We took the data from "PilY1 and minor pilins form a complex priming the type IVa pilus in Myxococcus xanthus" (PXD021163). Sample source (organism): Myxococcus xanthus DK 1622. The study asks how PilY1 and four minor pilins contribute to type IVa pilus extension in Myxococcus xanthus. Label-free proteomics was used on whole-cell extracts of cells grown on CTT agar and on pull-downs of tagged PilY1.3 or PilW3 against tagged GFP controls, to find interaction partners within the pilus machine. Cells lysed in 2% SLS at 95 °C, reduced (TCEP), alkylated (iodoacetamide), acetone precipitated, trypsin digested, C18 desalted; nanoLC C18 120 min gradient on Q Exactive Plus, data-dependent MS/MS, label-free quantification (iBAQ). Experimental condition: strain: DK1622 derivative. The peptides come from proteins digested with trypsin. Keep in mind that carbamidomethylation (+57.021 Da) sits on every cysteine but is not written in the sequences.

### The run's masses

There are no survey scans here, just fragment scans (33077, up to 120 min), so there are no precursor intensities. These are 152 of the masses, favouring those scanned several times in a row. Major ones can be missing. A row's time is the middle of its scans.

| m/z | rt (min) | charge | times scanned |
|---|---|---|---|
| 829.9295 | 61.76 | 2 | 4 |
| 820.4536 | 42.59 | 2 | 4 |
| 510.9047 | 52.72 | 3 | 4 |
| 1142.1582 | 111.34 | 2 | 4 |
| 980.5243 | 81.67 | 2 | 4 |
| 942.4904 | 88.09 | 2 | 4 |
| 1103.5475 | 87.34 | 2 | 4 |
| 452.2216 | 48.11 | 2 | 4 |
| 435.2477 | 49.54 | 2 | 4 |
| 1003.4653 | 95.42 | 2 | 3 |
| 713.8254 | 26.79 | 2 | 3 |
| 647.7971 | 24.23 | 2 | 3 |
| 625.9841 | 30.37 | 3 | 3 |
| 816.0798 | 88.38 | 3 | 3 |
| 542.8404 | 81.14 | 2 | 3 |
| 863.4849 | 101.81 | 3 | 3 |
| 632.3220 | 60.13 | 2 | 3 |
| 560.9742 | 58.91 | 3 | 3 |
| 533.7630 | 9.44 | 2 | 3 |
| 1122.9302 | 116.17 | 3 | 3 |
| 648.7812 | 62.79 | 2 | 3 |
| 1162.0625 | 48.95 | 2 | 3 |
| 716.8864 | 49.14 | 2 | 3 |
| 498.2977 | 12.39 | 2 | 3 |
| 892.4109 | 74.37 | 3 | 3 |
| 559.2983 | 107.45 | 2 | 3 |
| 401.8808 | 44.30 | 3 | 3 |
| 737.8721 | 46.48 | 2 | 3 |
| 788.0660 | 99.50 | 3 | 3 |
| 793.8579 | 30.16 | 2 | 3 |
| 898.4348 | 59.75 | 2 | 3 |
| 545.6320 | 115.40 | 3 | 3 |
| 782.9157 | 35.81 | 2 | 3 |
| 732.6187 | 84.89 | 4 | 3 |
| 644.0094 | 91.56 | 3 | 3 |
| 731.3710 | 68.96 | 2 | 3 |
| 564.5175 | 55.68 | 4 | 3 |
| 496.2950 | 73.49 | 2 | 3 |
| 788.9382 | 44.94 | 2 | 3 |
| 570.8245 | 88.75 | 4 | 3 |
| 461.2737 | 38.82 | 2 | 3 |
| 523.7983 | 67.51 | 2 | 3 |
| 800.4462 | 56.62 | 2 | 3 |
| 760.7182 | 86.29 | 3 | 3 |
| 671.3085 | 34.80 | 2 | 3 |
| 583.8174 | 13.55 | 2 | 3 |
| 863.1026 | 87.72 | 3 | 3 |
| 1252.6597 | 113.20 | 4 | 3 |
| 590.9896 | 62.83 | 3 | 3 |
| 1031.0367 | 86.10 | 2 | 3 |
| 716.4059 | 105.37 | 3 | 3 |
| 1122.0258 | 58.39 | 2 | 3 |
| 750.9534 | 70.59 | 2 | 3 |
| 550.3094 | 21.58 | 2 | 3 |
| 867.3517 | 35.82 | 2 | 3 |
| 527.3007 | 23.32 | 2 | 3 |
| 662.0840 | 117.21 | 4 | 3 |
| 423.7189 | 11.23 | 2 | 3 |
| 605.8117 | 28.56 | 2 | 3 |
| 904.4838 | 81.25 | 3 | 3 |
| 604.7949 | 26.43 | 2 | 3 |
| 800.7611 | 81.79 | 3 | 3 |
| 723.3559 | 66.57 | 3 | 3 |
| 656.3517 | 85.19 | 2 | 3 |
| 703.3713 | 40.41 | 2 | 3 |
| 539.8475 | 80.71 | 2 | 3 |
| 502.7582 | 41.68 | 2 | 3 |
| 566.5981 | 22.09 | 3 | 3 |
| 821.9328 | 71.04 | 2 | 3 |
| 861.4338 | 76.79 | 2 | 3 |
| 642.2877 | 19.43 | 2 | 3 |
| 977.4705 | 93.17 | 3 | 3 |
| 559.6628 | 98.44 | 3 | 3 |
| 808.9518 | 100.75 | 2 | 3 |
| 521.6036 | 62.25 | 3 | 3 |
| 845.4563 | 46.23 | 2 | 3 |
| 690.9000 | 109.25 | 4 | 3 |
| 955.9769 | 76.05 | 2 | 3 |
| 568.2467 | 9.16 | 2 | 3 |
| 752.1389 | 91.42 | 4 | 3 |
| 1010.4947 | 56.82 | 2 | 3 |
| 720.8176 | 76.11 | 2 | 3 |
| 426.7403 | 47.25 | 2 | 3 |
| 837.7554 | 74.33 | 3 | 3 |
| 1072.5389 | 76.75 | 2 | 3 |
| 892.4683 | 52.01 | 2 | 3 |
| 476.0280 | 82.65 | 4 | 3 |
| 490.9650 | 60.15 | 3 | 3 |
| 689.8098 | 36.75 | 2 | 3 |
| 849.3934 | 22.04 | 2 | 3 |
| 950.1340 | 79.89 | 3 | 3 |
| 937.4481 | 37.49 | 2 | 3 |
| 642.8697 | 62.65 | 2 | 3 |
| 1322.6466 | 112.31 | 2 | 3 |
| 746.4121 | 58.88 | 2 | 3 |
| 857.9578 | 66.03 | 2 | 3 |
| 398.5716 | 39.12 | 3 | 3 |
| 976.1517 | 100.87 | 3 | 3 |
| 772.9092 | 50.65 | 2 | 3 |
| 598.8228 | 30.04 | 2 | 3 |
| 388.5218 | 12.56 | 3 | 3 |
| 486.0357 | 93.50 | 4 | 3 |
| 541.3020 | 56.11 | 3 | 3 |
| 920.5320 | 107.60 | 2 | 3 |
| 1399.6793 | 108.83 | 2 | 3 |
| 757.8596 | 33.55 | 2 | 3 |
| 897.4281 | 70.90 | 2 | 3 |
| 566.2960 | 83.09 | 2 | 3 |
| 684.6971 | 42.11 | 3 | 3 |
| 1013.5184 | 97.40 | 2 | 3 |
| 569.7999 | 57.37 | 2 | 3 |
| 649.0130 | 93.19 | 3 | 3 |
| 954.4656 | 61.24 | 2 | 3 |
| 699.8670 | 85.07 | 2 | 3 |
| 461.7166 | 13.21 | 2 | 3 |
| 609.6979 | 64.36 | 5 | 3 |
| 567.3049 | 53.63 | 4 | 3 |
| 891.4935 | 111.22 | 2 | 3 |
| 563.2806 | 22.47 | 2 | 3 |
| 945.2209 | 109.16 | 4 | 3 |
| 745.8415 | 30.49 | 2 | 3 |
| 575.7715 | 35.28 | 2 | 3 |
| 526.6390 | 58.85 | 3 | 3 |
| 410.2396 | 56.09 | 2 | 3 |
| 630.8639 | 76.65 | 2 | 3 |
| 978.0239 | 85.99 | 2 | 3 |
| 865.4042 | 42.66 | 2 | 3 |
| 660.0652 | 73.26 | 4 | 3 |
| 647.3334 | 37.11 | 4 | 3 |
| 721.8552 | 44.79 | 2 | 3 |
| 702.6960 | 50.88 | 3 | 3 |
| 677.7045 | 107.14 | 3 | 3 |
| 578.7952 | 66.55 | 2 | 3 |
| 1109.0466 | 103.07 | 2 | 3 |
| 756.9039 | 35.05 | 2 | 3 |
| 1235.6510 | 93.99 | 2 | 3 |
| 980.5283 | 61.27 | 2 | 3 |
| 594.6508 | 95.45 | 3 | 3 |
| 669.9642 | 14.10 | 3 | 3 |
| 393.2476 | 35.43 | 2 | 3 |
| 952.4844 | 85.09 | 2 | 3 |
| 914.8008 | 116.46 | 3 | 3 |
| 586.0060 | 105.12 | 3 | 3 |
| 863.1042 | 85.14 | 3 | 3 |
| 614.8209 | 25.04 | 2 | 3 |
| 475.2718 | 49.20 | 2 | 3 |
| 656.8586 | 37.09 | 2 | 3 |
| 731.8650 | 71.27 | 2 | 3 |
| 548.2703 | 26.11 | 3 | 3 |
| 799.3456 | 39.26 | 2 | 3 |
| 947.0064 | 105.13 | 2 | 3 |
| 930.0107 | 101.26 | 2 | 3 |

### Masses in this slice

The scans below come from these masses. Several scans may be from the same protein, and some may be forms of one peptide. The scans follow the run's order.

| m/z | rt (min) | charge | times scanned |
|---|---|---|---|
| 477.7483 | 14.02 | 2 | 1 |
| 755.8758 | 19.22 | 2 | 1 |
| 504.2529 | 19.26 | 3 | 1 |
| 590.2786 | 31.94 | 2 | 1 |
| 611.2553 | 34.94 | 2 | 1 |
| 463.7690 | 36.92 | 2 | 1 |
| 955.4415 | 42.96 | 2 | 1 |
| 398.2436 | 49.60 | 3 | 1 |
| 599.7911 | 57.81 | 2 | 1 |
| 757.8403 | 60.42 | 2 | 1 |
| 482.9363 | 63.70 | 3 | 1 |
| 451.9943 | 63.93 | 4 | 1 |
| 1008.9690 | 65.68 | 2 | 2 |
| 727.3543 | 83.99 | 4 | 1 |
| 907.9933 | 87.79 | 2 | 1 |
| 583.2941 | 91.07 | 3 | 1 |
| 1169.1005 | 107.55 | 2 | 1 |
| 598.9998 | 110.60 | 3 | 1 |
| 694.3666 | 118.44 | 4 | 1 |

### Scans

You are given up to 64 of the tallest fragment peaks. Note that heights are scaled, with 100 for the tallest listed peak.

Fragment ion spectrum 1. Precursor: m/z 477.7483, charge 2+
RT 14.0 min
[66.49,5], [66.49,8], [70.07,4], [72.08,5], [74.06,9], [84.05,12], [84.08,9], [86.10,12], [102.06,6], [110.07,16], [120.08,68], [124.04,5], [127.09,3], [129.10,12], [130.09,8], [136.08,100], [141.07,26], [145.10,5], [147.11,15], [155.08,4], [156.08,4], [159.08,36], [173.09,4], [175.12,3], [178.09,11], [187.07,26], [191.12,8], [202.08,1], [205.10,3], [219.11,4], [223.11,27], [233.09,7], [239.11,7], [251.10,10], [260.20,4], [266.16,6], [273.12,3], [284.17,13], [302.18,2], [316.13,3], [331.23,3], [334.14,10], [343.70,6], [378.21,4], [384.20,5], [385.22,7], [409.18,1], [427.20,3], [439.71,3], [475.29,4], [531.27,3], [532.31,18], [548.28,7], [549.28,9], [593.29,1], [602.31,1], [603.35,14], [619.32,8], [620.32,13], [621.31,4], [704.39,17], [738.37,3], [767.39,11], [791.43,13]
Ranking:
#1 YSTAGGSALK (firm)
From: Amidophosphoribosyltransferase (purF, Q1DDB0)
Ions assigned:
[66.49,5] ?, [66.49,8] ?, [70.07,4] ?, [72.08,5] ?, [74.06,9] Imm-T, [84.05,12] ?, [84.08,9] Imm-K-NH3, [86.10,12] Imm-L/I, [102.06,6] ?, [110.07,16] ?, [120.08,68] ?, [124.04,5] ?, [127.09,3] ?, [129.10,12] y1-H2O, [130.09,8] y1-NH3, [136.08,100] Imm-Y, [141.07,26] ?, [145.10,5] ?, [147.11,15] y1, [155.08,4] ?, [156.08,4] ?, [159.08,36] ?, [173.09,4] ?, [175.12,3] ?, [178.09,11] ?, [187.07,26] ?, [191.12,8] ?, [202.08,1] internal-GGS, [205.10,3] ?, [219.11,4] ?, [223.11,27] a2, [233.09,7] b2-H2O, [239.11,7] ?, [251.10,10] b2, [260.20,4] y2, [266.16,6] ?, [273.12,3] internal-AGGS, [284.17,13] ?, [302.18,2] y7 2+, [316.13,3] ?, [331.23,3] y3, [334.14,10] b3-H2O, [343.70,6] y8-H2O 2+, [378.21,4] ?, [384.20,5] ?, [385.22,7] ?, [409.18,1] ?, [427.20,3] ?, [439.71,3] ?, [475.29,4] y5, [531.27,3] ?, [532.31,18] y6, [548.28,7] ?, [549.28,9] ?, [593.29,1] ?, [602.31,1] ?, [603.35,14] y7, [619.32,8] ?, [620.32,13] ?, [621.31,4] ?, [704.39,17] y8, [738.37,3] ?, [767.39,11] ?, [791.43,13] y9

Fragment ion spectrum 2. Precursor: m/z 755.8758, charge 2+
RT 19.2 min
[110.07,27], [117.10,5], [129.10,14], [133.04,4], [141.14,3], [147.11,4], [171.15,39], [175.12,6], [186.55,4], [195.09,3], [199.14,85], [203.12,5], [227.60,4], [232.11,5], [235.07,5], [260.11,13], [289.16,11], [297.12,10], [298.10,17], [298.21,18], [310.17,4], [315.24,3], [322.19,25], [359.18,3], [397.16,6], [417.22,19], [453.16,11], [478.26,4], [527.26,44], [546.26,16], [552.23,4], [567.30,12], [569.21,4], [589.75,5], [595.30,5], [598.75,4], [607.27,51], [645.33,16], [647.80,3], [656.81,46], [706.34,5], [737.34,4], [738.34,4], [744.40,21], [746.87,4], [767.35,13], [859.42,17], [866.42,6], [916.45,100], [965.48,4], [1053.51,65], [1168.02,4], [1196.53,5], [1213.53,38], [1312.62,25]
Ranking:
#1 VVVCHGDVVEQGGR (firm)
From: DUF4336 domain-containing protein (MXAN_6654, Q1CXV2)
Ions assigned:
[110.07,27] Imm-H, [117.10,5] ?, [129.10,14] ?, [133.04,4] Imm-C(cam), [141.14,3] ?, [147.11,4] ?, [171.15,39] a2, [175.12,6] y1, [186.55,4] ?, [195.09,3] internal-HG, [199.14,85] b2, [203.12,5] ?, [227.60,4] ?, [232.11,5] internal-VC-CO, [235.07,5] ?, [260.11,13] internal-VC, [289.16,11] y3, [297.12,10] ?, [298.10,17] internal-CH, [298.21,18] b3, [310.17,4] ?, [315.24,3] ?, [322.19,25] ?, [359.18,3] internal-VVC, [397.16,6] internal-VCH, [417.22,19] y4, [453.16,11] ?, [478.26,4] ?, [527.26,44] y10 2+, [546.26,16] y5, [552.23,4] ?, [567.30,12] a5, [569.21,4] ?, [589.75,5] ?, [595.30,5] b5, [598.75,4] y11-NH3 2+, [607.27,51] y11 2+, [645.33,16] y6, [647.80,3] y12-H2O 2+, [656.81,46] y12 2+, [706.34,5] y13 2+, [737.34,4] ?, [738.34,4] ?, [744.40,21] y7, [746.87,4] p-H2O 2+, [767.35,13] b7, [859.42,17] y8, [866.42,6] b8, [916.45,100] y9, [965.48,4] b9, [1053.51,65] y10, [1168.02,4] ?, [1196.53,5] y11-NH3, [1213.53,38] y11, [1312.62,25] y12

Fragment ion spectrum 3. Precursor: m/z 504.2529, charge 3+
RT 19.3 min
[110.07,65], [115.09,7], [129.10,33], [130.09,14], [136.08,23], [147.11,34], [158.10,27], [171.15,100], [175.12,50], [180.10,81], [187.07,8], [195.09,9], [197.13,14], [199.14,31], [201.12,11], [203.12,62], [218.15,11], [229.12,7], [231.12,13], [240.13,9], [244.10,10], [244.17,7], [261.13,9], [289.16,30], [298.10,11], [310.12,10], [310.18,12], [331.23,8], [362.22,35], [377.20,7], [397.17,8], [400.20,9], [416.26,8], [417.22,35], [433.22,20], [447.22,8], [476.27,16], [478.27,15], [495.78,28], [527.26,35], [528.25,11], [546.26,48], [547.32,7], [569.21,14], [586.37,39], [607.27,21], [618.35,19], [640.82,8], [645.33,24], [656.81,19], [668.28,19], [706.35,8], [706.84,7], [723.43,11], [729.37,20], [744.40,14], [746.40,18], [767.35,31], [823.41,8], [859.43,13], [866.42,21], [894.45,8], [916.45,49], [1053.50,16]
Same neutral mass as scan 2, at another charge and at about the same time. The peaks in common include scan 2's y6, y7, y8, y9, y10, y10 2+, y11 2+ and y12 2+.
Ranking:
#1 VVVCHGDVVEQGGR (firm)
From: DUF4336 domain-containing protein (MXAN_6654, Q1CXV2)
Ions assigned:
[110.07,65] Imm-H, [115.09,7] ?, [129.10,33] ?, [130.09,14] ?, [136.08,23] ?, [147.11,34] ?, [158.10,27] ?, [171.15,100] a2, [175.12,50] y1, [180.10,81] ?, [187.07,8] ?, [195.09,9] internal-HG, [197.13,14] ?, [199.14,31] b2, [201.12,11] internal-VE-CO, [203.12,62] ?, [218.15,11] ?, [229.12,7] internal-VE, [231.12,13] ?, [240.13,9] ?, [244.10,10] ?, [244.17,7] ?, [261.13,9] ?, [289.16,30] y3, [298.10,11] internal-CH, [310.12,10] internal-HGD, [310.18,12] ?, [331.23,8] ?, [362.22,35] ?, [377.20,7] ?, [397.17,8] internal-VCH, [400.20,9] y4-NH3, [416.26,8] ?, [417.22,35] y4, [433.22,20] ?, [447.22,8] ?, [476.27,16] ?, [478.27,15] ?, [495.78,28] ?, [527.26,35] y10 2+, [528.25,11] y5-H2O, [546.26,48] y5, [547.32,7] ?, [569.21,14] ?, [586.37,39] ?, [607.27,21] y11 2+, [618.35,19] ?, [640.82,8] ?, [645.33,24] y6, [656.81,19] y12 2+, [668.28,19] ?, [706.35,8] ?, [706.84,7] ?, [723.43,11] ?, [729.37,20] ?, [744.40,14] y7, [746.40,18] ?, [767.35,31] b7, [823.41,8] ?, [859.43,13] y8, [866.42,21] b8, [894.45,8] ?, [916.45,49] y9, [1053.50,16] y10

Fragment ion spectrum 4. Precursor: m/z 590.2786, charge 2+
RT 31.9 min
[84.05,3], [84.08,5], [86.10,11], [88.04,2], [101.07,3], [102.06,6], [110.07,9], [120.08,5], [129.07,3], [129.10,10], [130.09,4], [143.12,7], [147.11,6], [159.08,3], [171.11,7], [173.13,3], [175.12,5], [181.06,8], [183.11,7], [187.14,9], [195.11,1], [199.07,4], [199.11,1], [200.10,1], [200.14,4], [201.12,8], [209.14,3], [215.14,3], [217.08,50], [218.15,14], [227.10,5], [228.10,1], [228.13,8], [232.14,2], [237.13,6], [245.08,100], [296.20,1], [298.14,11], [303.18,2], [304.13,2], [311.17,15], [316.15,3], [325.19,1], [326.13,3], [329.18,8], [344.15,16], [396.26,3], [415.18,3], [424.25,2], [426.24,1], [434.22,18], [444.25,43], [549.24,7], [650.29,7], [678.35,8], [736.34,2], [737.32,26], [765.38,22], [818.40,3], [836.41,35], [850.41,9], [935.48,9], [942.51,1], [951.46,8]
Ranking:
#1 DEVASSFPEAK (firm)
From: Ribosomal protein L11 methyltransferase (prmA, Q1DD74)
Ions assigned:
[84.05,3] Imm-E-H2O, [84.08,5] Imm-K-NH3, [86.10,11] ?, [88.04,2] a1, [101.07,3] ?, [102.06,6] Imm-E, [110.07,9] ?, [120.08,5] Imm-F, [129.07,3] ?, [129.10,10] y1-H2O, [130.09,4] y1-NH3, [143.12,7] internal-VA-CO, [147.11,6] y1, [159.08,3] internal-AS, [171.11,7] internal-VA, [173.13,3] ?, [175.12,5] ?, [181.06,8] ?, [183.11,7] ?, [187.14,9] ?, [195.11,1] ?, [199.07,4] ?, [199.11,1] internal-PE-CO, [200.10,1] ?, [200.14,4] y2-H2O, [201.12,8] y2-NH3, [209.14,3] ?, [215.14,3] ?, [217.08,50] a2, [218.15,14] y2, [227.10,5] internal-PE, [228.10,1] ?, [228.13,8] ?, [232.14,2] ?, [237.13,6] ?, [245.08,100] b2, [296.20,1] ?, [298.14,11] internal-PEA, [303.18,2] ?, [304.13,2] ?, [311.17,15] ?, [316.15,3] a3, [325.19,1] ?, [326.13,3] b3-H2O, [329.18,8] y3-H2O, [344.15,16] b3, [396.26,3] ?, [415.18,3] b4, [424.25,2] ?, [426.24,1] y4-H2O, [434.22,18] ?, [444.25,43] y4, [549.24,7] ?, [650.29,7] ?, [678.35,8] y6, [736.34,2] ?, [737.32,26] ?, [765.38,22] y7, [818.40,3] y8-H2O, [836.41,35] y8, [850.41,9] ?, [935.48,9] y9, [942.51,1] ?, [951.46,8] ?

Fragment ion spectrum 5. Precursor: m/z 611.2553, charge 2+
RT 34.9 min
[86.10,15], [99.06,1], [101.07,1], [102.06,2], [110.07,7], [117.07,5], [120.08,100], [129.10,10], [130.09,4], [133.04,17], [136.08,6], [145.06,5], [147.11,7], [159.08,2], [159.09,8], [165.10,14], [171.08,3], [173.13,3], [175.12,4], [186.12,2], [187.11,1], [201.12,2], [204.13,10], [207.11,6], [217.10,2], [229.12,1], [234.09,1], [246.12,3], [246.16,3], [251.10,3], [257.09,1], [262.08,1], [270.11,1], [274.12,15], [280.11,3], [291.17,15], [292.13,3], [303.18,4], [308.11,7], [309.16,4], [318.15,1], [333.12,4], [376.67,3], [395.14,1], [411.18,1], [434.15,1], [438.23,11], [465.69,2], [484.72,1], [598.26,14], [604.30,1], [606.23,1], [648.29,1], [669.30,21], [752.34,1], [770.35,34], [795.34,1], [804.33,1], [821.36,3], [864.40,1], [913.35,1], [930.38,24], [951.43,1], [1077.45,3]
Ranking:
#1 GSFCTACFSGK (firm)
From: Amidophosphoribosyltransferase (purF, Q1DDB0)
Ions assigned:
[86.10,15] ?, [99.06,1] ?, [101.07,1] ?, [102.06,2] ?, [110.07,7] ?, [117.07,5] a2, [120.08,100] Imm-F, [129.10,10] y1-H2O, [130.09,4] y1-NH3, [133.04,17] Imm-C(cam), [136.08,6] ?, [145.06,5] b2, [147.11,7] y1, [159.08,2] ?, [159.09,8] ?, [165.10,14] ?, [171.08,3] ?, [173.13,3] ?, [175.12,4] ?, [186.12,2] y2-H2O, [187.11,1] y2-NH3, [201.12,2] ?, [204.13,10] y2, [207.11,6] ?, [217.10,2] ?, [229.12,1] ?, [234.09,1] internal-CT-CO, [246.12,3] ?, [246.16,3] ?, [251.10,3] ?, [257.09,1] ?, [262.08,1] internal-CT, [270.11,1] ?, [274.12,15] b3-H2O, [280.11,3] internal-FC-CO, [291.17,15] y3, [292.13,3] b3, [303.18,4] ?, [308.11,7] internal-FC, [309.16,4] ?, [318.15,1] ?, [333.12,4] internal-CTA, [376.67,3] y7-H2O 2+, [395.14,1] internal-SFC, [411.18,1] ?, [434.15,1] b4-H2O, [438.23,11] y4, [465.69,2] y8 2+, [484.72,1] ?, [598.26,14] y5, [604.30,1] ?, [606.23,1] b6-H2O, [648.29,1] ?, [669.30,21] y6, [752.34,1] y7-H2O, [770.35,34] y7, [795.34,1] ?, [804.33,1] ?, [821.36,3] ?, [864.40,1] ?, [913.35,1] ?, [930.38,24] y8, [951.43,1] ?, [1077.45,3] y9

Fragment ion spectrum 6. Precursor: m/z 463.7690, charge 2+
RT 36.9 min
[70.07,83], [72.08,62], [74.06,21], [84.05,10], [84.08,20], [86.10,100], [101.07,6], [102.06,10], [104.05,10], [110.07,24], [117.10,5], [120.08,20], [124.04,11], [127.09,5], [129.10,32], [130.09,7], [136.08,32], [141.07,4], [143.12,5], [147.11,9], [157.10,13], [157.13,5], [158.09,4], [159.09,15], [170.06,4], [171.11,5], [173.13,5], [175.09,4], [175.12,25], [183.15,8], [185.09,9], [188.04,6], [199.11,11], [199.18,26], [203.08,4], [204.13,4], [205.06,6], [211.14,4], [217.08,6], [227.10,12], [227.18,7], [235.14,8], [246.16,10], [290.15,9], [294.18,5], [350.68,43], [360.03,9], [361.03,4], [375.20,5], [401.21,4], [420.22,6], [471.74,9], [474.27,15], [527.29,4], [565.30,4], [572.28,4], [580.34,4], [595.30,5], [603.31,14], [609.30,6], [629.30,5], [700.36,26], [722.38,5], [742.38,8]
Ranking:
#1 LLPEVEAR (firm)
From: Transcriptional regulator, TetR family (MXAN_6256, Q1CYY8)
Ions assigned:
[70.07,83] Imm-P, [72.08,62] Imm-V, [74.06,21] ?, [84.05,10] Imm-E-H2O, [84.08,20] ?, [86.10,100] Imm-L/I, [101.07,6] ?, [102.06,10] Imm-E, [104.05,10] ?, [110.07,24] ?, [117.10,5] ?, [120.08,20] ?, [124.04,11] ?, [127.09,5] ?, [129.10,32] ?, [130.09,7] ?, [136.08,32] ?, [141.07,4] ?, [143.12,5] ?, [147.11,9] ?, [157.10,13] ?, [157.13,5] ?, [158.09,4] y1-NH3, [159.09,15] ?, [170.06,4] ?, [171.11,5] ?, [173.13,5] ?, [175.09,4] ?, [175.12,25] y1, [183.15,8] internal-LP-CO, [185.09,9] ?, [188.04,6] ?, [199.11,11] internal-PE-CO, [199.18,26] a2, [203.08,4] ?, [204.13,4] ?, [205.06,6] ?, [211.14,4] internal-LP, [217.08,6] ?, [227.10,12] internal-PE, [227.18,7] b2, [235.14,8] ?, [246.16,10] y2, [290.15,9] ?, [294.18,5] ?, [350.68,43] y6 2+, [360.03,9] ?, [361.03,4] ?, [375.20,5] y3, [401.21,4] ?, [420.22,6] ?, [471.74,9] ?, [474.27,15] y4, [527.29,4] ?, [565.30,4] ?, [572.28,4] ?, [580.34,4] ?, [595.30,5] ?, [603.31,14] y5, [609.30,6] ?, [629.30,5] ?, [700.36,26] y6, [722.38,5] ?, [742.38,8] ?

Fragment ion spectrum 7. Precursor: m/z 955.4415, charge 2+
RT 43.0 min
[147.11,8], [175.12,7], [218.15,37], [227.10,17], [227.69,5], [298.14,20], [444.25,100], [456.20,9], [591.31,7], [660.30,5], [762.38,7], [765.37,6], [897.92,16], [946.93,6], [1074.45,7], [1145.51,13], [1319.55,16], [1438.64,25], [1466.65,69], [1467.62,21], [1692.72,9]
Compared with scan 4, the neutral mass is about 730.33 Da heavier. Recurring here: scan 4's y1, y2, y4 and y7. Moved by the same mass: that scan's b3 to 1074.45 (b10 here), b4 to 1145.51 (b11 here).
Ranking:
#1 DTAESARDEVASSFPEAK (good)
From: Ribosomal protein L11 methyltransferase (prmA, Q1DD74)
Ions assigned:
[147.11,8] y1, [175.12,7] ?, [218.15,37] y2, [227.10,17] internal-PE, [227.69,5] ?, [298.14,20] internal-PEA, [444.25,100] y4, [456.20,9] ?, [591.31,7] y5, [660.30,5] b13 2+, [762.38,7] ?, [765.37,6] y7, [897.92,16] y17 2+, [946.93,6] p-NH3 2+, [1074.45,7] b10, [1145.51,13] b11, [1319.55,16] b13, [1438.64,25] a14, [1466.65,69] b14, [1467.62,21] ?, [1692.72,9] b16

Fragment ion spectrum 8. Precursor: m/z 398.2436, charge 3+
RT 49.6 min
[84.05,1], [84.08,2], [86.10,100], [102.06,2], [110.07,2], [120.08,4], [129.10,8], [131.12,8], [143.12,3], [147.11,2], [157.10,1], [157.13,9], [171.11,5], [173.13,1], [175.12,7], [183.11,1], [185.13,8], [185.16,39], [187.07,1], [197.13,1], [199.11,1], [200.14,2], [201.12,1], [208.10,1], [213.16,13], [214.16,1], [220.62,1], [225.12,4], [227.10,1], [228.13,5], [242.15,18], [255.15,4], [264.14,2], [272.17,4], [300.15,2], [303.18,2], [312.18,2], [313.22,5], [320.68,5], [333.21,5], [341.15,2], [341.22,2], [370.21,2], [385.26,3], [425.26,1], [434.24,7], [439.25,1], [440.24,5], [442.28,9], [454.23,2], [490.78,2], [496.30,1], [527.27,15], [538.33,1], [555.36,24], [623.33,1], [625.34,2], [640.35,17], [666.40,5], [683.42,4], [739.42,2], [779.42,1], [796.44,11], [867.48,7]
Ranking:
#1 LVLAGVLSHQR (firm)
From: Ribosomal protein L11 methyltransferase (prmA, Q1DD74)
Ions assigned:
[84.05,1] Imm-Q-NH3, [84.08,2] ?, [86.10,100] Imm-L/I, [102.06,2] ?, [110.07,2] Imm-H, [120.08,4] ?, [129.10,8] internal-GV-CO, [131.12,8] ?, [143.12,3] ?, [147.11,2] ?, [157.10,1] internal-GV, [157.13,9] internal-LA-CO, [171.11,5] ?, [173.13,1] internal-LS-CO, [175.12,7] y1, [183.11,1] internal-LS-H2O, [185.13,8] internal-LA, [185.16,39] a2, [187.07,1] ?, [197.13,1] ?, [199.11,1] ?, [200.14,2] ?, [201.12,1] internal-LS, [208.10,1] ?, [213.16,13] b2, [214.16,1] ?, [220.62,1] y3 2+, [225.12,4] ?, [227.10,1] ?, [228.13,5] internal-AGV, [242.15,18] internal-LAG, [255.15,4] ?, [264.14,2] y4 2+, [272.17,4] ?, [300.15,2] ?, [303.18,2] y2, [312.18,2] ?, [313.22,5] ?, [320.68,5] y5 2+, [333.21,5] ?, [341.15,2] ?, [341.22,2] internal-VLAG, [370.21,2] y6 2+, [385.26,3] ?, [425.26,1] ?, [434.24,7] y8 2+, [439.25,1] ?, [440.24,5] y3, [442.28,9] ?, [454.23,2] ?, [490.78,2] y9 2+, [496.30,1] ?, [527.27,15] y4, [538.33,1] ?, [555.36,24] ?, [623.33,1] y5-NH3, [625.34,2] ?, [640.35,17] y5, [666.40,5] ?, [683.42,4] ?, [739.42,2] y6, [779.42,1] y7-NH3, [796.44,11] y7, [867.48,7] y8

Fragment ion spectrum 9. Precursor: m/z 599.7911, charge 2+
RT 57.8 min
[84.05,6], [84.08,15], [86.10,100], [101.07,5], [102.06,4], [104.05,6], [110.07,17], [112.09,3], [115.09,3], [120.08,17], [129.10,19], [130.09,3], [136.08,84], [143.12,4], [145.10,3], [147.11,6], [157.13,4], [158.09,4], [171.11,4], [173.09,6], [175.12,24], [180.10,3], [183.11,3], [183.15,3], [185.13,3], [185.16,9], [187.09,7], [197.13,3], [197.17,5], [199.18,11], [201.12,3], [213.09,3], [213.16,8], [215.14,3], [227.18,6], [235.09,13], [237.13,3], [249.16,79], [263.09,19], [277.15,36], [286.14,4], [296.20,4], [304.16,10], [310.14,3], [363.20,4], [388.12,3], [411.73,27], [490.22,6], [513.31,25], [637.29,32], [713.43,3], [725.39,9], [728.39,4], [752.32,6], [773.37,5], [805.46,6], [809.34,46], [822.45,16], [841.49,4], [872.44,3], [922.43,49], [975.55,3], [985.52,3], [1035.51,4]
Ranking:
#1 YLIGDFGEER (firm)
From: Amidophosphoribosyltransferase (purF, Q1DDB0)
Ions assigned:
[84.05,6] Imm-E-H2O, [84.08,15] ?, [86.10,100] Imm-L/I, [101.07,5] ?, [102.06,4] Imm-E, [104.05,6] ?, [110.07,17] ?, [112.09,3] Imm-R-NH3, [115.09,3] ?, [120.08,17] Imm-F, [129.10,19] ?, [130.09,3] ?, [136.08,84] Imm-Y, [143.12,4] internal-IG-CO, [145.10,3] ?, [147.11,6] ?, [157.13,4] ?, [158.09,4] y1-NH3, [171.11,4] internal-IG, [173.09,6] ?, [175.12,24] y1, [180.10,3] ?, [183.11,3] ?, [183.15,3] ?, [185.13,3] ?, [185.16,9] ?, [187.09,7] ?, [197.13,3] ?, [197.17,5] ?, [199.18,11] internal-LI-CO, [201.12,3] ?, [213.09,3] ?, [213.16,8] ?, [215.14,3] ?, [227.18,6] internal-LI, [235.09,13] ?, [237.13,3] ?, [249.16,79] a2, [263.09,19] ?, [277.15,36] b2, [286.14,4] internal-IGD, [296.20,4] ?, [304.16,10] y2, [310.14,3] ?, [363.20,4] ?, [388.12,3] ?, [411.73,27] ?, [490.22,6] y4, [513.31,25] ?, [637.29,32] y5, [713.43,3] ?, [725.39,9] ?, [728.39,4] ?, [752.32,6] y6, [773.37,5] ?, [805.46,6] ?, [809.34,46] y7, [822.45,16] ?, [841.49,4] ?, [872.44,3] ?, [922.43,49] y8, [975.55,3] ?, [985.52,3] ?, [1035.51,4] y9

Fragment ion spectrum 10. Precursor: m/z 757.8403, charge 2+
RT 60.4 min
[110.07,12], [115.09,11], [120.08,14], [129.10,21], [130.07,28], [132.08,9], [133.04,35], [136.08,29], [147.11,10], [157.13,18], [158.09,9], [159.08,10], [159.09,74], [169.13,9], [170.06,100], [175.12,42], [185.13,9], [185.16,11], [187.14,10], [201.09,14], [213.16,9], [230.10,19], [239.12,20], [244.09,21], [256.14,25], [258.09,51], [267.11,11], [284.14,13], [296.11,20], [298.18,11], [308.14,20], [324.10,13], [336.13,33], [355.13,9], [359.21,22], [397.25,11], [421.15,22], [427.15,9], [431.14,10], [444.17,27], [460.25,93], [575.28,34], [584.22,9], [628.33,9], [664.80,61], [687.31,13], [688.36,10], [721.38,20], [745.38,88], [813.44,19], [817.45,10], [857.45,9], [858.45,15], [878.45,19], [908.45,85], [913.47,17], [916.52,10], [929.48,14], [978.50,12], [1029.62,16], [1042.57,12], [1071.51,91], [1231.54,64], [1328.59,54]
Ranking:
#1 WPCYYGIDTPSR (firm)
From: Amidophosphoribosyltransferase (purF, Q1DDB0)
Ions assigned:
[110.07,12] ?, [115.09,11] ?, [120.08,14] ?, [129.10,21] ?, [130.07,28] ?, [132.08,9] ?, [133.04,35] Imm-C(cam), [136.08,29] Imm-Y, [147.11,10] ?, [157.13,18] ?, [158.09,9] y1-NH3, [159.08,10] ?, [159.09,74] Imm-W, [169.13,9] ?, [170.06,100] ?, [175.12,42] y1, [185.13,9] ?, [185.16,11] ?, [187.14,10] ?, [201.09,14] ?, [213.16,9] ?, [230.10,19] internal-PC-CO, [239.12,20] ?, [244.09,21] ?, [256.14,25] a2, [258.09,51] internal-PC, [267.11,11] ?, [284.14,13] b2, [296.11,20] internal-CY-CO, [298.18,11] ?, [308.14,20] ?, [324.10,13] internal-CY, [336.13,33] ?, [355.13,9] ?, [359.21,22] ?, [397.25,11] ?, [421.15,22] internal-PCY, [427.15,9] ?, [431.14,10] ?, [444.17,27] b3, [460.25,93] y4, [575.28,34] y5, [584.22,9] internal-PCYY, [628.33,9] ?, [664.80,61] y11 2+, [687.31,13] ?, [688.36,10] y6, [721.38,20] ?, [745.38,88] y7, [813.44,19] ?, [817.45,10] ?, [857.45,9] ?, [858.45,15] ?, [878.45,19] ?, [908.45,85] y8, [913.47,17] ?, [916.52,10] ?, [929.48,14] ?, [978.50,12] ?, [1029.62,16] ?, [1042.57,12] ?, [1071.51,91] y9, [1231.54,64] y10, [1328.59,54] y11

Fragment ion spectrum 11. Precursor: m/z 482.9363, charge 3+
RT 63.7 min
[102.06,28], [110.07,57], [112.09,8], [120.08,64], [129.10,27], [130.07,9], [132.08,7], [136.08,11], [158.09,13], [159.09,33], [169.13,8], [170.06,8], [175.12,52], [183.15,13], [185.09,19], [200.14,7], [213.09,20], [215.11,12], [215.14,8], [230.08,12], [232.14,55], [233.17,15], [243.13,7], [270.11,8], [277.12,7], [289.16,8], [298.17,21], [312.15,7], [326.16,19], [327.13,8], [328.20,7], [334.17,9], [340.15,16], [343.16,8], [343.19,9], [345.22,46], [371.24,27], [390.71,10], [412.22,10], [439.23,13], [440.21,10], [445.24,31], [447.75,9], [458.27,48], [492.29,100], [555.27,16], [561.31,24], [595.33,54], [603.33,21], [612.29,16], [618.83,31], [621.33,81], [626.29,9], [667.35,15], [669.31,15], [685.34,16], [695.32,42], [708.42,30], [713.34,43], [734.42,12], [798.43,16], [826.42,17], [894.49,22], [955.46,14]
Ranking:
#1 LPDGGLWLHSPVR (good)
From: DUF4336 domain-containing protein (MXAN_6654, Q1CXV2)
Ions assigned:
[102.06,28] ?, [110.07,57] Imm-H, [112.09,8] Imm-R-NH3, [120.08,64] ?, [129.10,27] ?, [130.07,9] ?, [132.08,7] ?, [136.08,11] ?, [158.09,13] y1-NH3, [159.09,33] Imm-W, [169.13,8] ?, [170.06,8] ?, [175.12,52] y1, [183.15,13] a2, [185.09,19] ?, [200.14,7] ?, [213.09,20] ?, [215.11,12] ?, [215.14,8] ?, [230.08,12] internal-DGG, [232.14,55] ?, [233.17,15] ?, [243.13,7] ?, [270.11,8] internal-PDG, [277.12,7] ?, [289.16,8] y5-H2O 2+, [298.17,21] y5 2+, [312.15,7] ?, [326.16,19] ?, [327.13,8] internal-PDGG, [328.20,7] ?, [334.17,9] ?, [340.15,16] ?, [343.16,8] internal-DGGL, [343.19,9] ?, [345.22,46] ?, [371.24,27] y3, [390.71,10] ?, [412.22,10] a5, [439.23,13] y7-NH3 2+, [440.21,10] b5, [445.24,31] y12 3+, [447.75,9] y7 2+, [458.27,48] y4, [492.29,100] ?, [555.27,16] ?, [561.31,24] y10 2+, [595.33,54] y5, [603.33,21] ?, [612.29,16] ?, [618.83,31] y11 2+, [621.33,81] ?, [626.29,9] internal-PDGGLW, [667.35,15] y12 2+, [669.31,15] ?, [685.34,16] ?, [695.32,42] ?, [708.42,30] y6, [713.34,43] ?, [734.42,12] ?, [798.43,16] ?, [826.42,17] ?, [894.49,22] y7, [955.46,14] ?
Likely co-fragmented peptide: WRPDGTLEFIGR/3 at m/z 482.92, with y2 232.14, b2 343.19, y3 345.22, y4 492.29, b4 555.27, b5 612.29, y5 621.33, b6 713.34, y6 734.42, b7 826.42, b8 955.46

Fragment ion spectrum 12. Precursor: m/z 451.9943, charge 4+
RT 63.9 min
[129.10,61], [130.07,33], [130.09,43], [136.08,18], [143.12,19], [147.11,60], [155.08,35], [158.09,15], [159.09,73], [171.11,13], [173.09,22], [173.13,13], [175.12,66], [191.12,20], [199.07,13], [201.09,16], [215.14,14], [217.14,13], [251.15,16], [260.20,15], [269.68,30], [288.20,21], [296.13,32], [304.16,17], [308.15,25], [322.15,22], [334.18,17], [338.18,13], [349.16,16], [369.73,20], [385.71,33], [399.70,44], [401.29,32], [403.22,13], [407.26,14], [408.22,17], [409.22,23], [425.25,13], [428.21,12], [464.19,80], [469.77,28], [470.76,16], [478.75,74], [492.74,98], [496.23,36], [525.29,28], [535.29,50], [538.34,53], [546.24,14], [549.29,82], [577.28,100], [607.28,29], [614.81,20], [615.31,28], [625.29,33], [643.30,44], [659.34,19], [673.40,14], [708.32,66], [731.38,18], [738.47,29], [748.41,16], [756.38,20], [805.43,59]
Ranking:
#1 ASHLSELEAESIHILR (firm)
From: Sulfate adenylyltransferase subunit 2 (cysD, Q1D9W6)
Ions assigned:
[129.10,61] ?, [130.07,33] ?, [130.09,43] ?, [136.08,18] ?, [143.12,19] ?, [147.11,60] ?, [155.08,35] ?, [158.09,15] y1-NH3, [159.09,73] ?, [171.11,13] ?, [173.09,22] ?, [173.13,13] ?, [175.12,66] y1, [191.12,20] ?, [199.07,13] ?, [201.09,16] ?, [215.14,14] ?, [217.14,13] ?, [251.15,16] ?, [260.20,15] ?, [269.68,30] y4 2+, [288.20,21] y2, [296.13,32] b3, [304.16,17] ?, [308.15,25] ?, [322.15,22] ?, [334.18,17] ?, [338.18,13] internal-SHL, [349.16,16] ?, [369.73,20] y6 2+, [385.71,33] ?, [399.70,44] ?, [401.29,32] y3, [403.22,13] ?, [407.26,14] ?, [408.22,17] ?, [409.22,23] b4, [425.25,13] y7-H2O 2+, [428.21,12] ?, [464.19,80] ?, [469.77,28] y8 2+, [470.76,16] ?, [478.75,74] ?, [492.74,98] ?, [496.23,36] ?, [525.29,28] y9-H2O 2+, [535.29,50] ?, [538.34,53] y4, [546.24,14] ?, [549.29,82] ?, [577.28,100] ?, [607.28,29] b6-H2O, [614.81,20] ?, [615.31,28] ?, [625.29,33] b6, [643.30,44] ?, [659.34,19] ?, [673.40,14] ?, [708.32,66] ?, [731.38,18] ?, [738.47,29] ?, [748.41,16] ?, [756.38,20] ?, [805.43,59] ?

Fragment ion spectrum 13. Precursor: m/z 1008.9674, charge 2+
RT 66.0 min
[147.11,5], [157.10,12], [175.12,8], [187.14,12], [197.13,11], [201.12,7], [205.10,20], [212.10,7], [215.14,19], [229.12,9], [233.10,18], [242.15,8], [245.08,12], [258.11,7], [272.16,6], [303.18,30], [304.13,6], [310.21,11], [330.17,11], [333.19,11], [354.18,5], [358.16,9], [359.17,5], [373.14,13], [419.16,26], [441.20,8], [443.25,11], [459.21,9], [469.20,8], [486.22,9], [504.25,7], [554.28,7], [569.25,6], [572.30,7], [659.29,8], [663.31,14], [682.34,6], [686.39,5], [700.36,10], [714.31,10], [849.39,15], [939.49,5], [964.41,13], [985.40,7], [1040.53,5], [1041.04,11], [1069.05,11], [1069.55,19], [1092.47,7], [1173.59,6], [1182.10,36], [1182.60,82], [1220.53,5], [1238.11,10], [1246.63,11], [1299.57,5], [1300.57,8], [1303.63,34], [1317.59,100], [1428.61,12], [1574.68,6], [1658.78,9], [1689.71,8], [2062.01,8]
Ranking:
#1 LTLDEQPQQDWSNEWK (firm)
From: Ribosomal protein L11 methyltransferase (prmA, Q1DD74)
Ions assigned:
[147.11,5] y1, [157.10,12] ?, [175.12,8] ?, [187.14,12] a2, [197.13,11] b2-H2O, [201.12,7] ?, [205.10,20] ?, [212.10,7] ?, [215.14,19] b2, [229.12,9] ?, [233.10,18] ?, [242.15,8] ?, [245.08,12] ?, [258.11,7] ?, [272.16,6] ?, [303.18,30] ?, [304.13,6] ?, [310.21,11] b3-H2O, [330.17,11] internal-TLD, [333.19,11] y2, [354.18,5] internal-QPQ, [358.16,9] internal-LDE, [359.17,5] ?, [373.14,13] internal-DEQ, [419.16,26] ?, [441.20,8] ?, [443.25,11] b4, [459.21,9] internal-TLDE, [469.20,8] internal-PQQD, [486.22,9] ?, [504.25,7] ?, [554.28,7] b5-H2O, [569.25,6] ?, [572.30,7] b5, [659.29,8] y10 2+, [663.31,14] y5, [682.34,6] b6-H2O, [686.39,5] ?, [700.36,10] b6, [714.31,10] y11-H2O 2+, [849.39,15] y6, [939.49,5] ?, [964.41,13] y7, [985.40,7] ?, [1040.53,5] ?, [1041.04,11] ?, [1069.05,11] ?, [1069.55,19] ?, [1092.47,7] y8, [1173.59,6] ?, [1182.10,36] ?, [1182.60,82] ?, [1220.53,5] y9, [1238.11,10] ?, [1246.63,11] ?, [1299.57,5] y10-H2O, [1300.57,8] y10-NH3, [1303.63,34] ?, [1317.59,100] y10, [1428.61,12] y11-NH3, [1574.68,6] y12, [1658.78,9] ?, [1689.71,8] y13, [2062.01,8] ?

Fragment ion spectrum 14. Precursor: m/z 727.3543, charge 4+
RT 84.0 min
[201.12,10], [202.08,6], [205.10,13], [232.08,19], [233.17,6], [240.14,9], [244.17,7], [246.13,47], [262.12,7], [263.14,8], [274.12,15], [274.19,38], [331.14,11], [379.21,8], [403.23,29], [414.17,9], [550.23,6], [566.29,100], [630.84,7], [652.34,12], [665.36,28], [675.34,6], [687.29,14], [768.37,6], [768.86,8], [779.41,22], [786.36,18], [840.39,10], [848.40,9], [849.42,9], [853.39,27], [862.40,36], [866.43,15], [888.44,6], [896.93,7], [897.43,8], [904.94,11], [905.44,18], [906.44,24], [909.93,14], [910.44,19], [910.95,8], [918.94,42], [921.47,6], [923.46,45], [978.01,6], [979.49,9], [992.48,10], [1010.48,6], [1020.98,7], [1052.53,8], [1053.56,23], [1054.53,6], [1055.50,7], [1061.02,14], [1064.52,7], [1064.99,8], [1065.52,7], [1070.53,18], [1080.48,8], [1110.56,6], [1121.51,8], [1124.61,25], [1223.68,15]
Ranking:
#1 CIFEHVYFARPDSTLFGSNVYEVR (firm)
From: Amidophosphoribosyltransferase (purF, Q1DDB0)
Ions assigned:
[201.12,10] ?, [202.08,6] internal-SN, [205.10,13] internal-FG, [232.08,19] ?, [233.17,6] ?, [240.14,9] ?, [244.17,7] ?, [246.13,47] a2, [262.12,7] ?, [263.14,8] internal-VY, [274.12,15] b2, [274.19,38] y2, [331.14,11] ?, [379.21,8] ?, [403.23,29] y3, [414.17,9] internal-FEH, [550.23,6] b4, [566.29,100] y4, [630.84,7] ?, [652.34,12] ?, [665.36,28] y5, [675.34,6] ?, [687.29,14] b5, [768.37,6] b12 2+, [768.86,8] ?, [779.41,22] y6, [786.36,18] b6, [840.39,10] ?, [848.40,9] ?, [849.42,9] y7-NH3, [853.39,27] b14-H2O 2+, [862.40,36] b14 2+, [866.43,15] y7, [888.44,6] ?, [896.93,7] ?, [897.43,8] ?, [904.94,11] ?, [905.44,18] y8-H2O, [906.44,24] y8-NH3, [909.93,14] b15-H2O 2+, [910.44,19] b15-NH3 2+, [910.95,8] ?, [918.94,42] b15 2+, [921.47,6] ?, [923.46,45] y8, [978.01,6] ?, [979.49,9] y17 2+, [992.48,10] b16 2+, [1010.48,6] ?, [1020.98,7] b17 2+, [1052.53,8] y9-H2O, [1053.56,23] ?, [1054.53,6] ?, [1055.50,7] b18-H2O 2+, [1061.02,14] y18 2+, [1064.52,7] b18 2+, [1064.99,8] ?, [1065.52,7] ?, [1070.53,18] y9, [1080.48,8] ?, [1110.56,6] y19 2+, [1121.51,8] b19 2+, [1124.61,25] ?, [1223.68,15] ?

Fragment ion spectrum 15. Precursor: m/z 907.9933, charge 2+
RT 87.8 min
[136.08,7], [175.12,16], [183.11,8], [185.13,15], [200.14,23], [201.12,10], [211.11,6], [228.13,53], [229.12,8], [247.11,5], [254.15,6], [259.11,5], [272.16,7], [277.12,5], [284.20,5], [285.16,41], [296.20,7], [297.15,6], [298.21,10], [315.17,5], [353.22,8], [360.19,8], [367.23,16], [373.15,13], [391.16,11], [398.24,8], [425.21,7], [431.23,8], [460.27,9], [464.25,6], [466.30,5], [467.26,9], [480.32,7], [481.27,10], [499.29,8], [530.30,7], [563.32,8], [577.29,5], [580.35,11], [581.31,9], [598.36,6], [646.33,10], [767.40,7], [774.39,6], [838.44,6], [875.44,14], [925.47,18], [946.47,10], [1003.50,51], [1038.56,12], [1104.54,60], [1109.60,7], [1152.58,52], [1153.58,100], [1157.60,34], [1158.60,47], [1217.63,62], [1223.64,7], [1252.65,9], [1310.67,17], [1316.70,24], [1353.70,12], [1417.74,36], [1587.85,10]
Ranking:
#1 NLGLTVLTGATQGEWVR (firm)
From: Ribosomal protein L11 methyltransferase (prmA, Q1DD74)
Ions assigned:
[136.08,7] ?, [175.12,16] y1, [183.11,8] internal-TV-H2O, [185.13,15] ?, [200.14,23] a2, [201.12,10] internal-TV, [211.11,6] b2-NH3, [228.13,53] b2, [229.12,8] ?, [247.11,5] ?, [254.15,6] internal-GLT-H2O, [259.11,5] ?, [272.16,7] internal-GLT, [277.12,5] ?, [284.20,5] internal-LGL, [285.16,41] b3, [296.20,7] ?, [297.15,6] ?, [298.21,10] ?, [315.17,5] ?, [353.22,8] ?, [360.19,8] ?, [367.23,16] ?, [373.15,13] internal-GEW, [391.16,11] ?, [398.24,8] b4, [425.21,7] ?, [431.23,8] ?, [460.27,9] y3, [464.25,6] ?, [466.30,5] ?, [467.26,9] ?, [480.32,7] ?, [481.27,10] ?, [499.29,8] b5, [530.30,7] ?, [563.32,8] ?, [577.29,5] ?, [580.35,11] b6-H2O, [581.31,9] ?, [598.36,6] b6, [646.33,10] y5, [767.40,7] ?, [774.39,6] y6, [838.44,6] ?, [875.44,14] y7, [925.47,18] ?, [946.47,10] y8, [1003.50,51] y9, [1038.56,12] ?, [1104.54,60] y10, [1109.60,7] ?, [1152.58,52] ?, [1153.58,100] ?, [1157.60,34] ?, [1158.60,47] ?, [1217.63,62] y11, [1223.64,7] ?, [1252.65,9] ?, [1310.67,17] ?, [1316.70,24] y12, [1353.70,12] ?, [1417.74,36] y13, [1587.85,10] y15

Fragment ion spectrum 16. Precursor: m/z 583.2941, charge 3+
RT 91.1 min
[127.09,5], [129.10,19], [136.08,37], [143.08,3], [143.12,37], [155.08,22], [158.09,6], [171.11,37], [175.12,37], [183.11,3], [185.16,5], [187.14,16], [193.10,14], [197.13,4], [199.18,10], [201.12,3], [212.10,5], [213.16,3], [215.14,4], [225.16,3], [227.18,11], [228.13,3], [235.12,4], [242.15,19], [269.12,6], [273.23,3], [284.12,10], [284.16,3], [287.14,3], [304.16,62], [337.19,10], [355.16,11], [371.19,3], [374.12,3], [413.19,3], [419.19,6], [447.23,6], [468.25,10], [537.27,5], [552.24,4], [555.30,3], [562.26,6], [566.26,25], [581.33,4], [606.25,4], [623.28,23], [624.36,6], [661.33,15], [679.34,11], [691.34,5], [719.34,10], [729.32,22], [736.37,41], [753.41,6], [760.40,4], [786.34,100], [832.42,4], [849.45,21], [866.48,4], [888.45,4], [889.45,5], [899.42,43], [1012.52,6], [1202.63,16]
Ranking:
#1 GPNPGEAIIIGYFDER (firm)
From: Ribosomal protein L11 methyltransferase (prmA, Q1DD74)
Ions assigned:
[127.09,5] a2, [129.10,19] ?, [136.08,37] Imm-Y, [143.08,3] ?, [143.12,37] internal-IG-CO, [155.08,22] b2, [158.09,6] y1-NH3, [171.11,37] internal-IG, [175.12,37] y1, [183.11,3] ?, [185.16,5] ?, [187.14,16] ?, [193.10,14] ?, [197.13,4] ?, [199.18,10] internal-II-CO, [201.12,3] ?, [212.10,5] internal-PN, [213.16,3] ?, [215.14,4] ?, [225.16,3] ?, [227.18,11] internal-II, [228.13,3] ?, [235.12,4] ?, [242.15,19] ?, [269.12,6] b3, [273.23,3] ?, [284.12,10] internal-PGE, [284.16,3] ?, [287.14,3] y2-NH3, [304.16,62] y2, [337.19,10] ?, [355.16,11] internal-PGEA, [371.19,3] internal-GEAI, [374.12,3] ?, [413.19,3] ?, [419.19,6] y3, [447.23,6] ?, [468.25,10] internal-PGEAI, [537.27,5] ?, [552.24,4] b6, [555.30,3] ?, [562.26,6] ?, [566.26,25] y4, [581.33,4] internal-PGEAII, [606.25,4] b7-NH3, [623.28,23] b7, [624.36,6] ?, [661.33,15] ?, [679.34,11] ?, [691.34,5] ?, [719.34,10] b8-NH3, [729.32,22] y5, [736.37,41] b8, [753.41,6] ?, [760.40,4] ?, [786.34,100] y6, [832.42,4] b9-NH3, [849.45,21] b9, [866.48,4] ?, [888.45,4] ?, [889.45,5] ?, [899.42,43] y7, [1012.52,6] y8, [1202.63,16] ?
Likely co-fragmented peptide: FDVQVAVVGAVVDASNR/3 at m/z 582.64, with y4 447.23, y5 562.26, y6 661.33, y7 760.40, y9 888.45

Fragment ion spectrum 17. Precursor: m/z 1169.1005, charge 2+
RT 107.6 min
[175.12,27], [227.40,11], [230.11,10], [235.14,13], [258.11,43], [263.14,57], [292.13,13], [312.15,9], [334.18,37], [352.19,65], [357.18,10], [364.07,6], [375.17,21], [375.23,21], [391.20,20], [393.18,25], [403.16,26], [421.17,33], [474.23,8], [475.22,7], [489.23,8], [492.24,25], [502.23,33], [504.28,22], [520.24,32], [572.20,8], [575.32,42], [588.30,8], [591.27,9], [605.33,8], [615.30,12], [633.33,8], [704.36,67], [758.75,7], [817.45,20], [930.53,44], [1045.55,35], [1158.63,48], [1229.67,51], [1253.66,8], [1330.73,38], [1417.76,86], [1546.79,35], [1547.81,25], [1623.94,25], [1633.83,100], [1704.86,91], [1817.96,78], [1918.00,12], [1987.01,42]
Ranking:
#1 EGAYVLASESTALDLIEAETVR (firm)
From: Amidophosphoribosyltransferase (purF, Q1DDB0)
Ions assigned:
[175.12,27] y1, [227.40,11] ?, [230.11,10] a3, [235.14,13] internal-YV-CO, [258.11,43] b3, [263.14,57] internal-YV, [292.13,13] internal-GAY, [312.15,9] ?, [334.18,37] internal-AYV, [352.19,65] ?, [357.18,10] ?, [364.07,6] ?, [375.17,21] ?, [375.23,21] y3, [391.20,20] internal-GAYV, [393.18,25] a4, [403.16,26] b4-H2O, [421.17,33] b4, [474.23,8] ?, [475.22,7] ?, [489.23,8] ?, [492.24,25] a5, [502.23,33] b5-H2O, [504.28,22] y4, [520.24,32] b5, [572.20,8] ?, [575.32,42] y5, [588.30,8] ?, [591.27,9] ?, [605.33,8] a6, [615.30,12] ?, [633.33,8] b6, [704.36,67] b7, [758.75,7] ?, [817.45,20] y7, [930.53,44] y8, [1045.55,35] y9, [1158.63,48] y10, [1229.67,51] y11, [1253.66,8] ?, [1330.73,38] y12, [1417.76,86] y13, [1546.79,35] y14, [1547.81,25] ?, [1623.94,25] ?, [1633.83,100] b16, [1704.86,91] y16, [1817.96,78] y17, [1918.00,12] ?, [1987.01,42] ?

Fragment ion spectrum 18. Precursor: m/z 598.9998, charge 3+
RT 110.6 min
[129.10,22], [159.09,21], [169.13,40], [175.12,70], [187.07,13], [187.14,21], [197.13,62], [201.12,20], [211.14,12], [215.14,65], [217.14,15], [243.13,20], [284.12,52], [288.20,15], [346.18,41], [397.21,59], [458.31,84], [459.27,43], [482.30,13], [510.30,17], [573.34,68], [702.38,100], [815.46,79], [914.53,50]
Ranking:
#1 ELEPGELLVIEN(deam)GLLR (firm)
From: Amidophosphoribosyltransferase (purF, Q1DDB0)
Ions assigned:
[129.10,22] ?, [159.09,21] ?, [169.13,40] ?, [175.12,70] y1, [187.07,13] internal-GE, [187.14,21] ?, [197.13,62] ?, [201.12,20] ?, [211.14,12] ?, [215.14,65] a2, [217.14,15] ?, [243.13,20] b2, [284.12,52] internal-EPG, [288.20,15] y2, [346.18,41] ?, [397.21,59] internal-LEPG, [458.31,84] y4, [459.27,43] ?, [482.30,13] ?, [510.30,17] ?, [573.34,68] y5, [702.38,100] y6, [815.46,79] y7, [914.53,50] y8

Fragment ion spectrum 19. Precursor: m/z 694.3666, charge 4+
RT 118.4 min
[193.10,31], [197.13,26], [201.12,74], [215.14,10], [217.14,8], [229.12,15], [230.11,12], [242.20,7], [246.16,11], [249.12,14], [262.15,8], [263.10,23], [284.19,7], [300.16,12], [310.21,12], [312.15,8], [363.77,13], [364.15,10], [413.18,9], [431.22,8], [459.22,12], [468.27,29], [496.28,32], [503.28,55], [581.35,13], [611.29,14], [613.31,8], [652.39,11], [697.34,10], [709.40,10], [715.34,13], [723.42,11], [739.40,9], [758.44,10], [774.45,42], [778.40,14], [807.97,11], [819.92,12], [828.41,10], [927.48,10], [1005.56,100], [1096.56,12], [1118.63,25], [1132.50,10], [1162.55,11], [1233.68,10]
Ranking:
#1 QMGLVADIFDAPVLADLPGQAAIGHVR (good)
From: Amidophosphoribosyltransferase (purF, Q1DDB0)
Ions assigned:
[193.10,31] ?, [197.13,26] ?, [201.12,74] ?, [215.14,10] ?, [217.14,8] ?, [229.12,15] ?, [230.11,12] ?, [242.20,7] ?, [246.16,11] ?, [249.12,14] ?, [262.15,8] ?, [263.10,23] ?, [284.19,7] ?, [300.16,12] internal-ADI, [310.21,12] internal-PVL, [312.15,8] ?, [363.77,13] ?, [364.15,10] ?, [413.18,9] b4-NH3, [431.22,8] ?, [459.22,12] ?, [468.27,29] y4, [496.28,32] internal-PVLAD, [503.28,55] y10 2+, [581.35,13] y5, [611.29,14] ?, [613.31,8] ?, [652.39,11] y6, [697.34,10] b7-H2O, [709.40,10] y14 2+, [715.34,13] b7, [723.42,11] y7, [739.40,9] ?, [758.44,10] ?, [774.45,42] ?, [778.40,14] ?, [807.97,11] ?, [819.92,12] ?, [828.41,10] ?, [927.48,10] ?, [1005.56,100] y10, [1096.56,12] ?, [1118.63,25] y11, [1132.50,10] ?, [1162.55,11] ?, [1233.68,10] y12

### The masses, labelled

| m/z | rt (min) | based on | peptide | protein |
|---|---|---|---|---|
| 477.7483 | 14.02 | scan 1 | YSTAGGSALK | purF |
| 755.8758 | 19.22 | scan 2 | VVVCHGDVVEQGGR | DUF4336 domain-containing protein (Q1CXV2) |
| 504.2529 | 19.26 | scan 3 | VVVCHGDVVEQGGR | DUF4336 domain-containing protein (Q1CXV2) |
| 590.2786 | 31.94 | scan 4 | DEVASSFPEAK | prmA |
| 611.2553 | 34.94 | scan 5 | GSFCTACFSGK | purF |
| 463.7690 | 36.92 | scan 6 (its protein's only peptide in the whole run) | LLPEVEAR | Transcriptional regulator, TetR family (Q1CYY8) (rests on one peptide) |
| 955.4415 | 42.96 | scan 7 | DTAESARDEVASSFPEAK | prmA |
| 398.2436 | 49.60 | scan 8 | LVLAGVLSHQR | prmA |
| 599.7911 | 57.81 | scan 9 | YLIGDFGEER | purF |
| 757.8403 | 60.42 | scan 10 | WPCYYGIDTPSR | purF |
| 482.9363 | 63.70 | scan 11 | LPDGGLWLHSPVR | DUF4336 domain-containing protein (Q1CXV2) |
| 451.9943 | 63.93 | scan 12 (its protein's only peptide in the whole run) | ASHLSELEAESIHILR | cysD (rests on one peptide) |
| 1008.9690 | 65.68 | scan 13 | LTLDEQPQQDWSNEWK | prmA |
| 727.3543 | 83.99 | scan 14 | CIFEHVYFARPDSTLFGSNVYEVR | purF |
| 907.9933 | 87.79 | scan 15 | NLGLTVLTGATQGEWVR | prmA |
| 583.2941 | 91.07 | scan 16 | GPNPGEAIIIGYFDER | prmA |
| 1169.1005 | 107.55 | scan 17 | EGAYVLASESTALDLIEAETVR | purF |
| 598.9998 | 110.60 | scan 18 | ELEPGELLVIEN(deam)GLLR | purF |
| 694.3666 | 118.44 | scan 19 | QMGLVADIFDAPVLADLPGQAAIGHVR | purF |

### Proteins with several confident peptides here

- Scans 1, 5, 9, 10, 14, 17, 18 and 19: 8 peptides of Amidophosphoribosyltransferase (purF, Q1DDB0). These scans cover residues 63-99, 203-240, 254-277, 399-410 and 450-470 of its 478 residues.
- Scans 2, 3 and 11: 2 peptides of DUF4336 domain-containing protein (MXAN_6654, Q1CXV2). These scans cover residues 32-44 and 201-214 of its 224 residues.
- Scans 4, 7, 8, 13, 15 and 16: 6 peptides of Ribosomal protein L11 methyltransferase (prmA, Q1DD74). These scans cover residues 47-96, 248-258 and 267-283 of its 288 residues.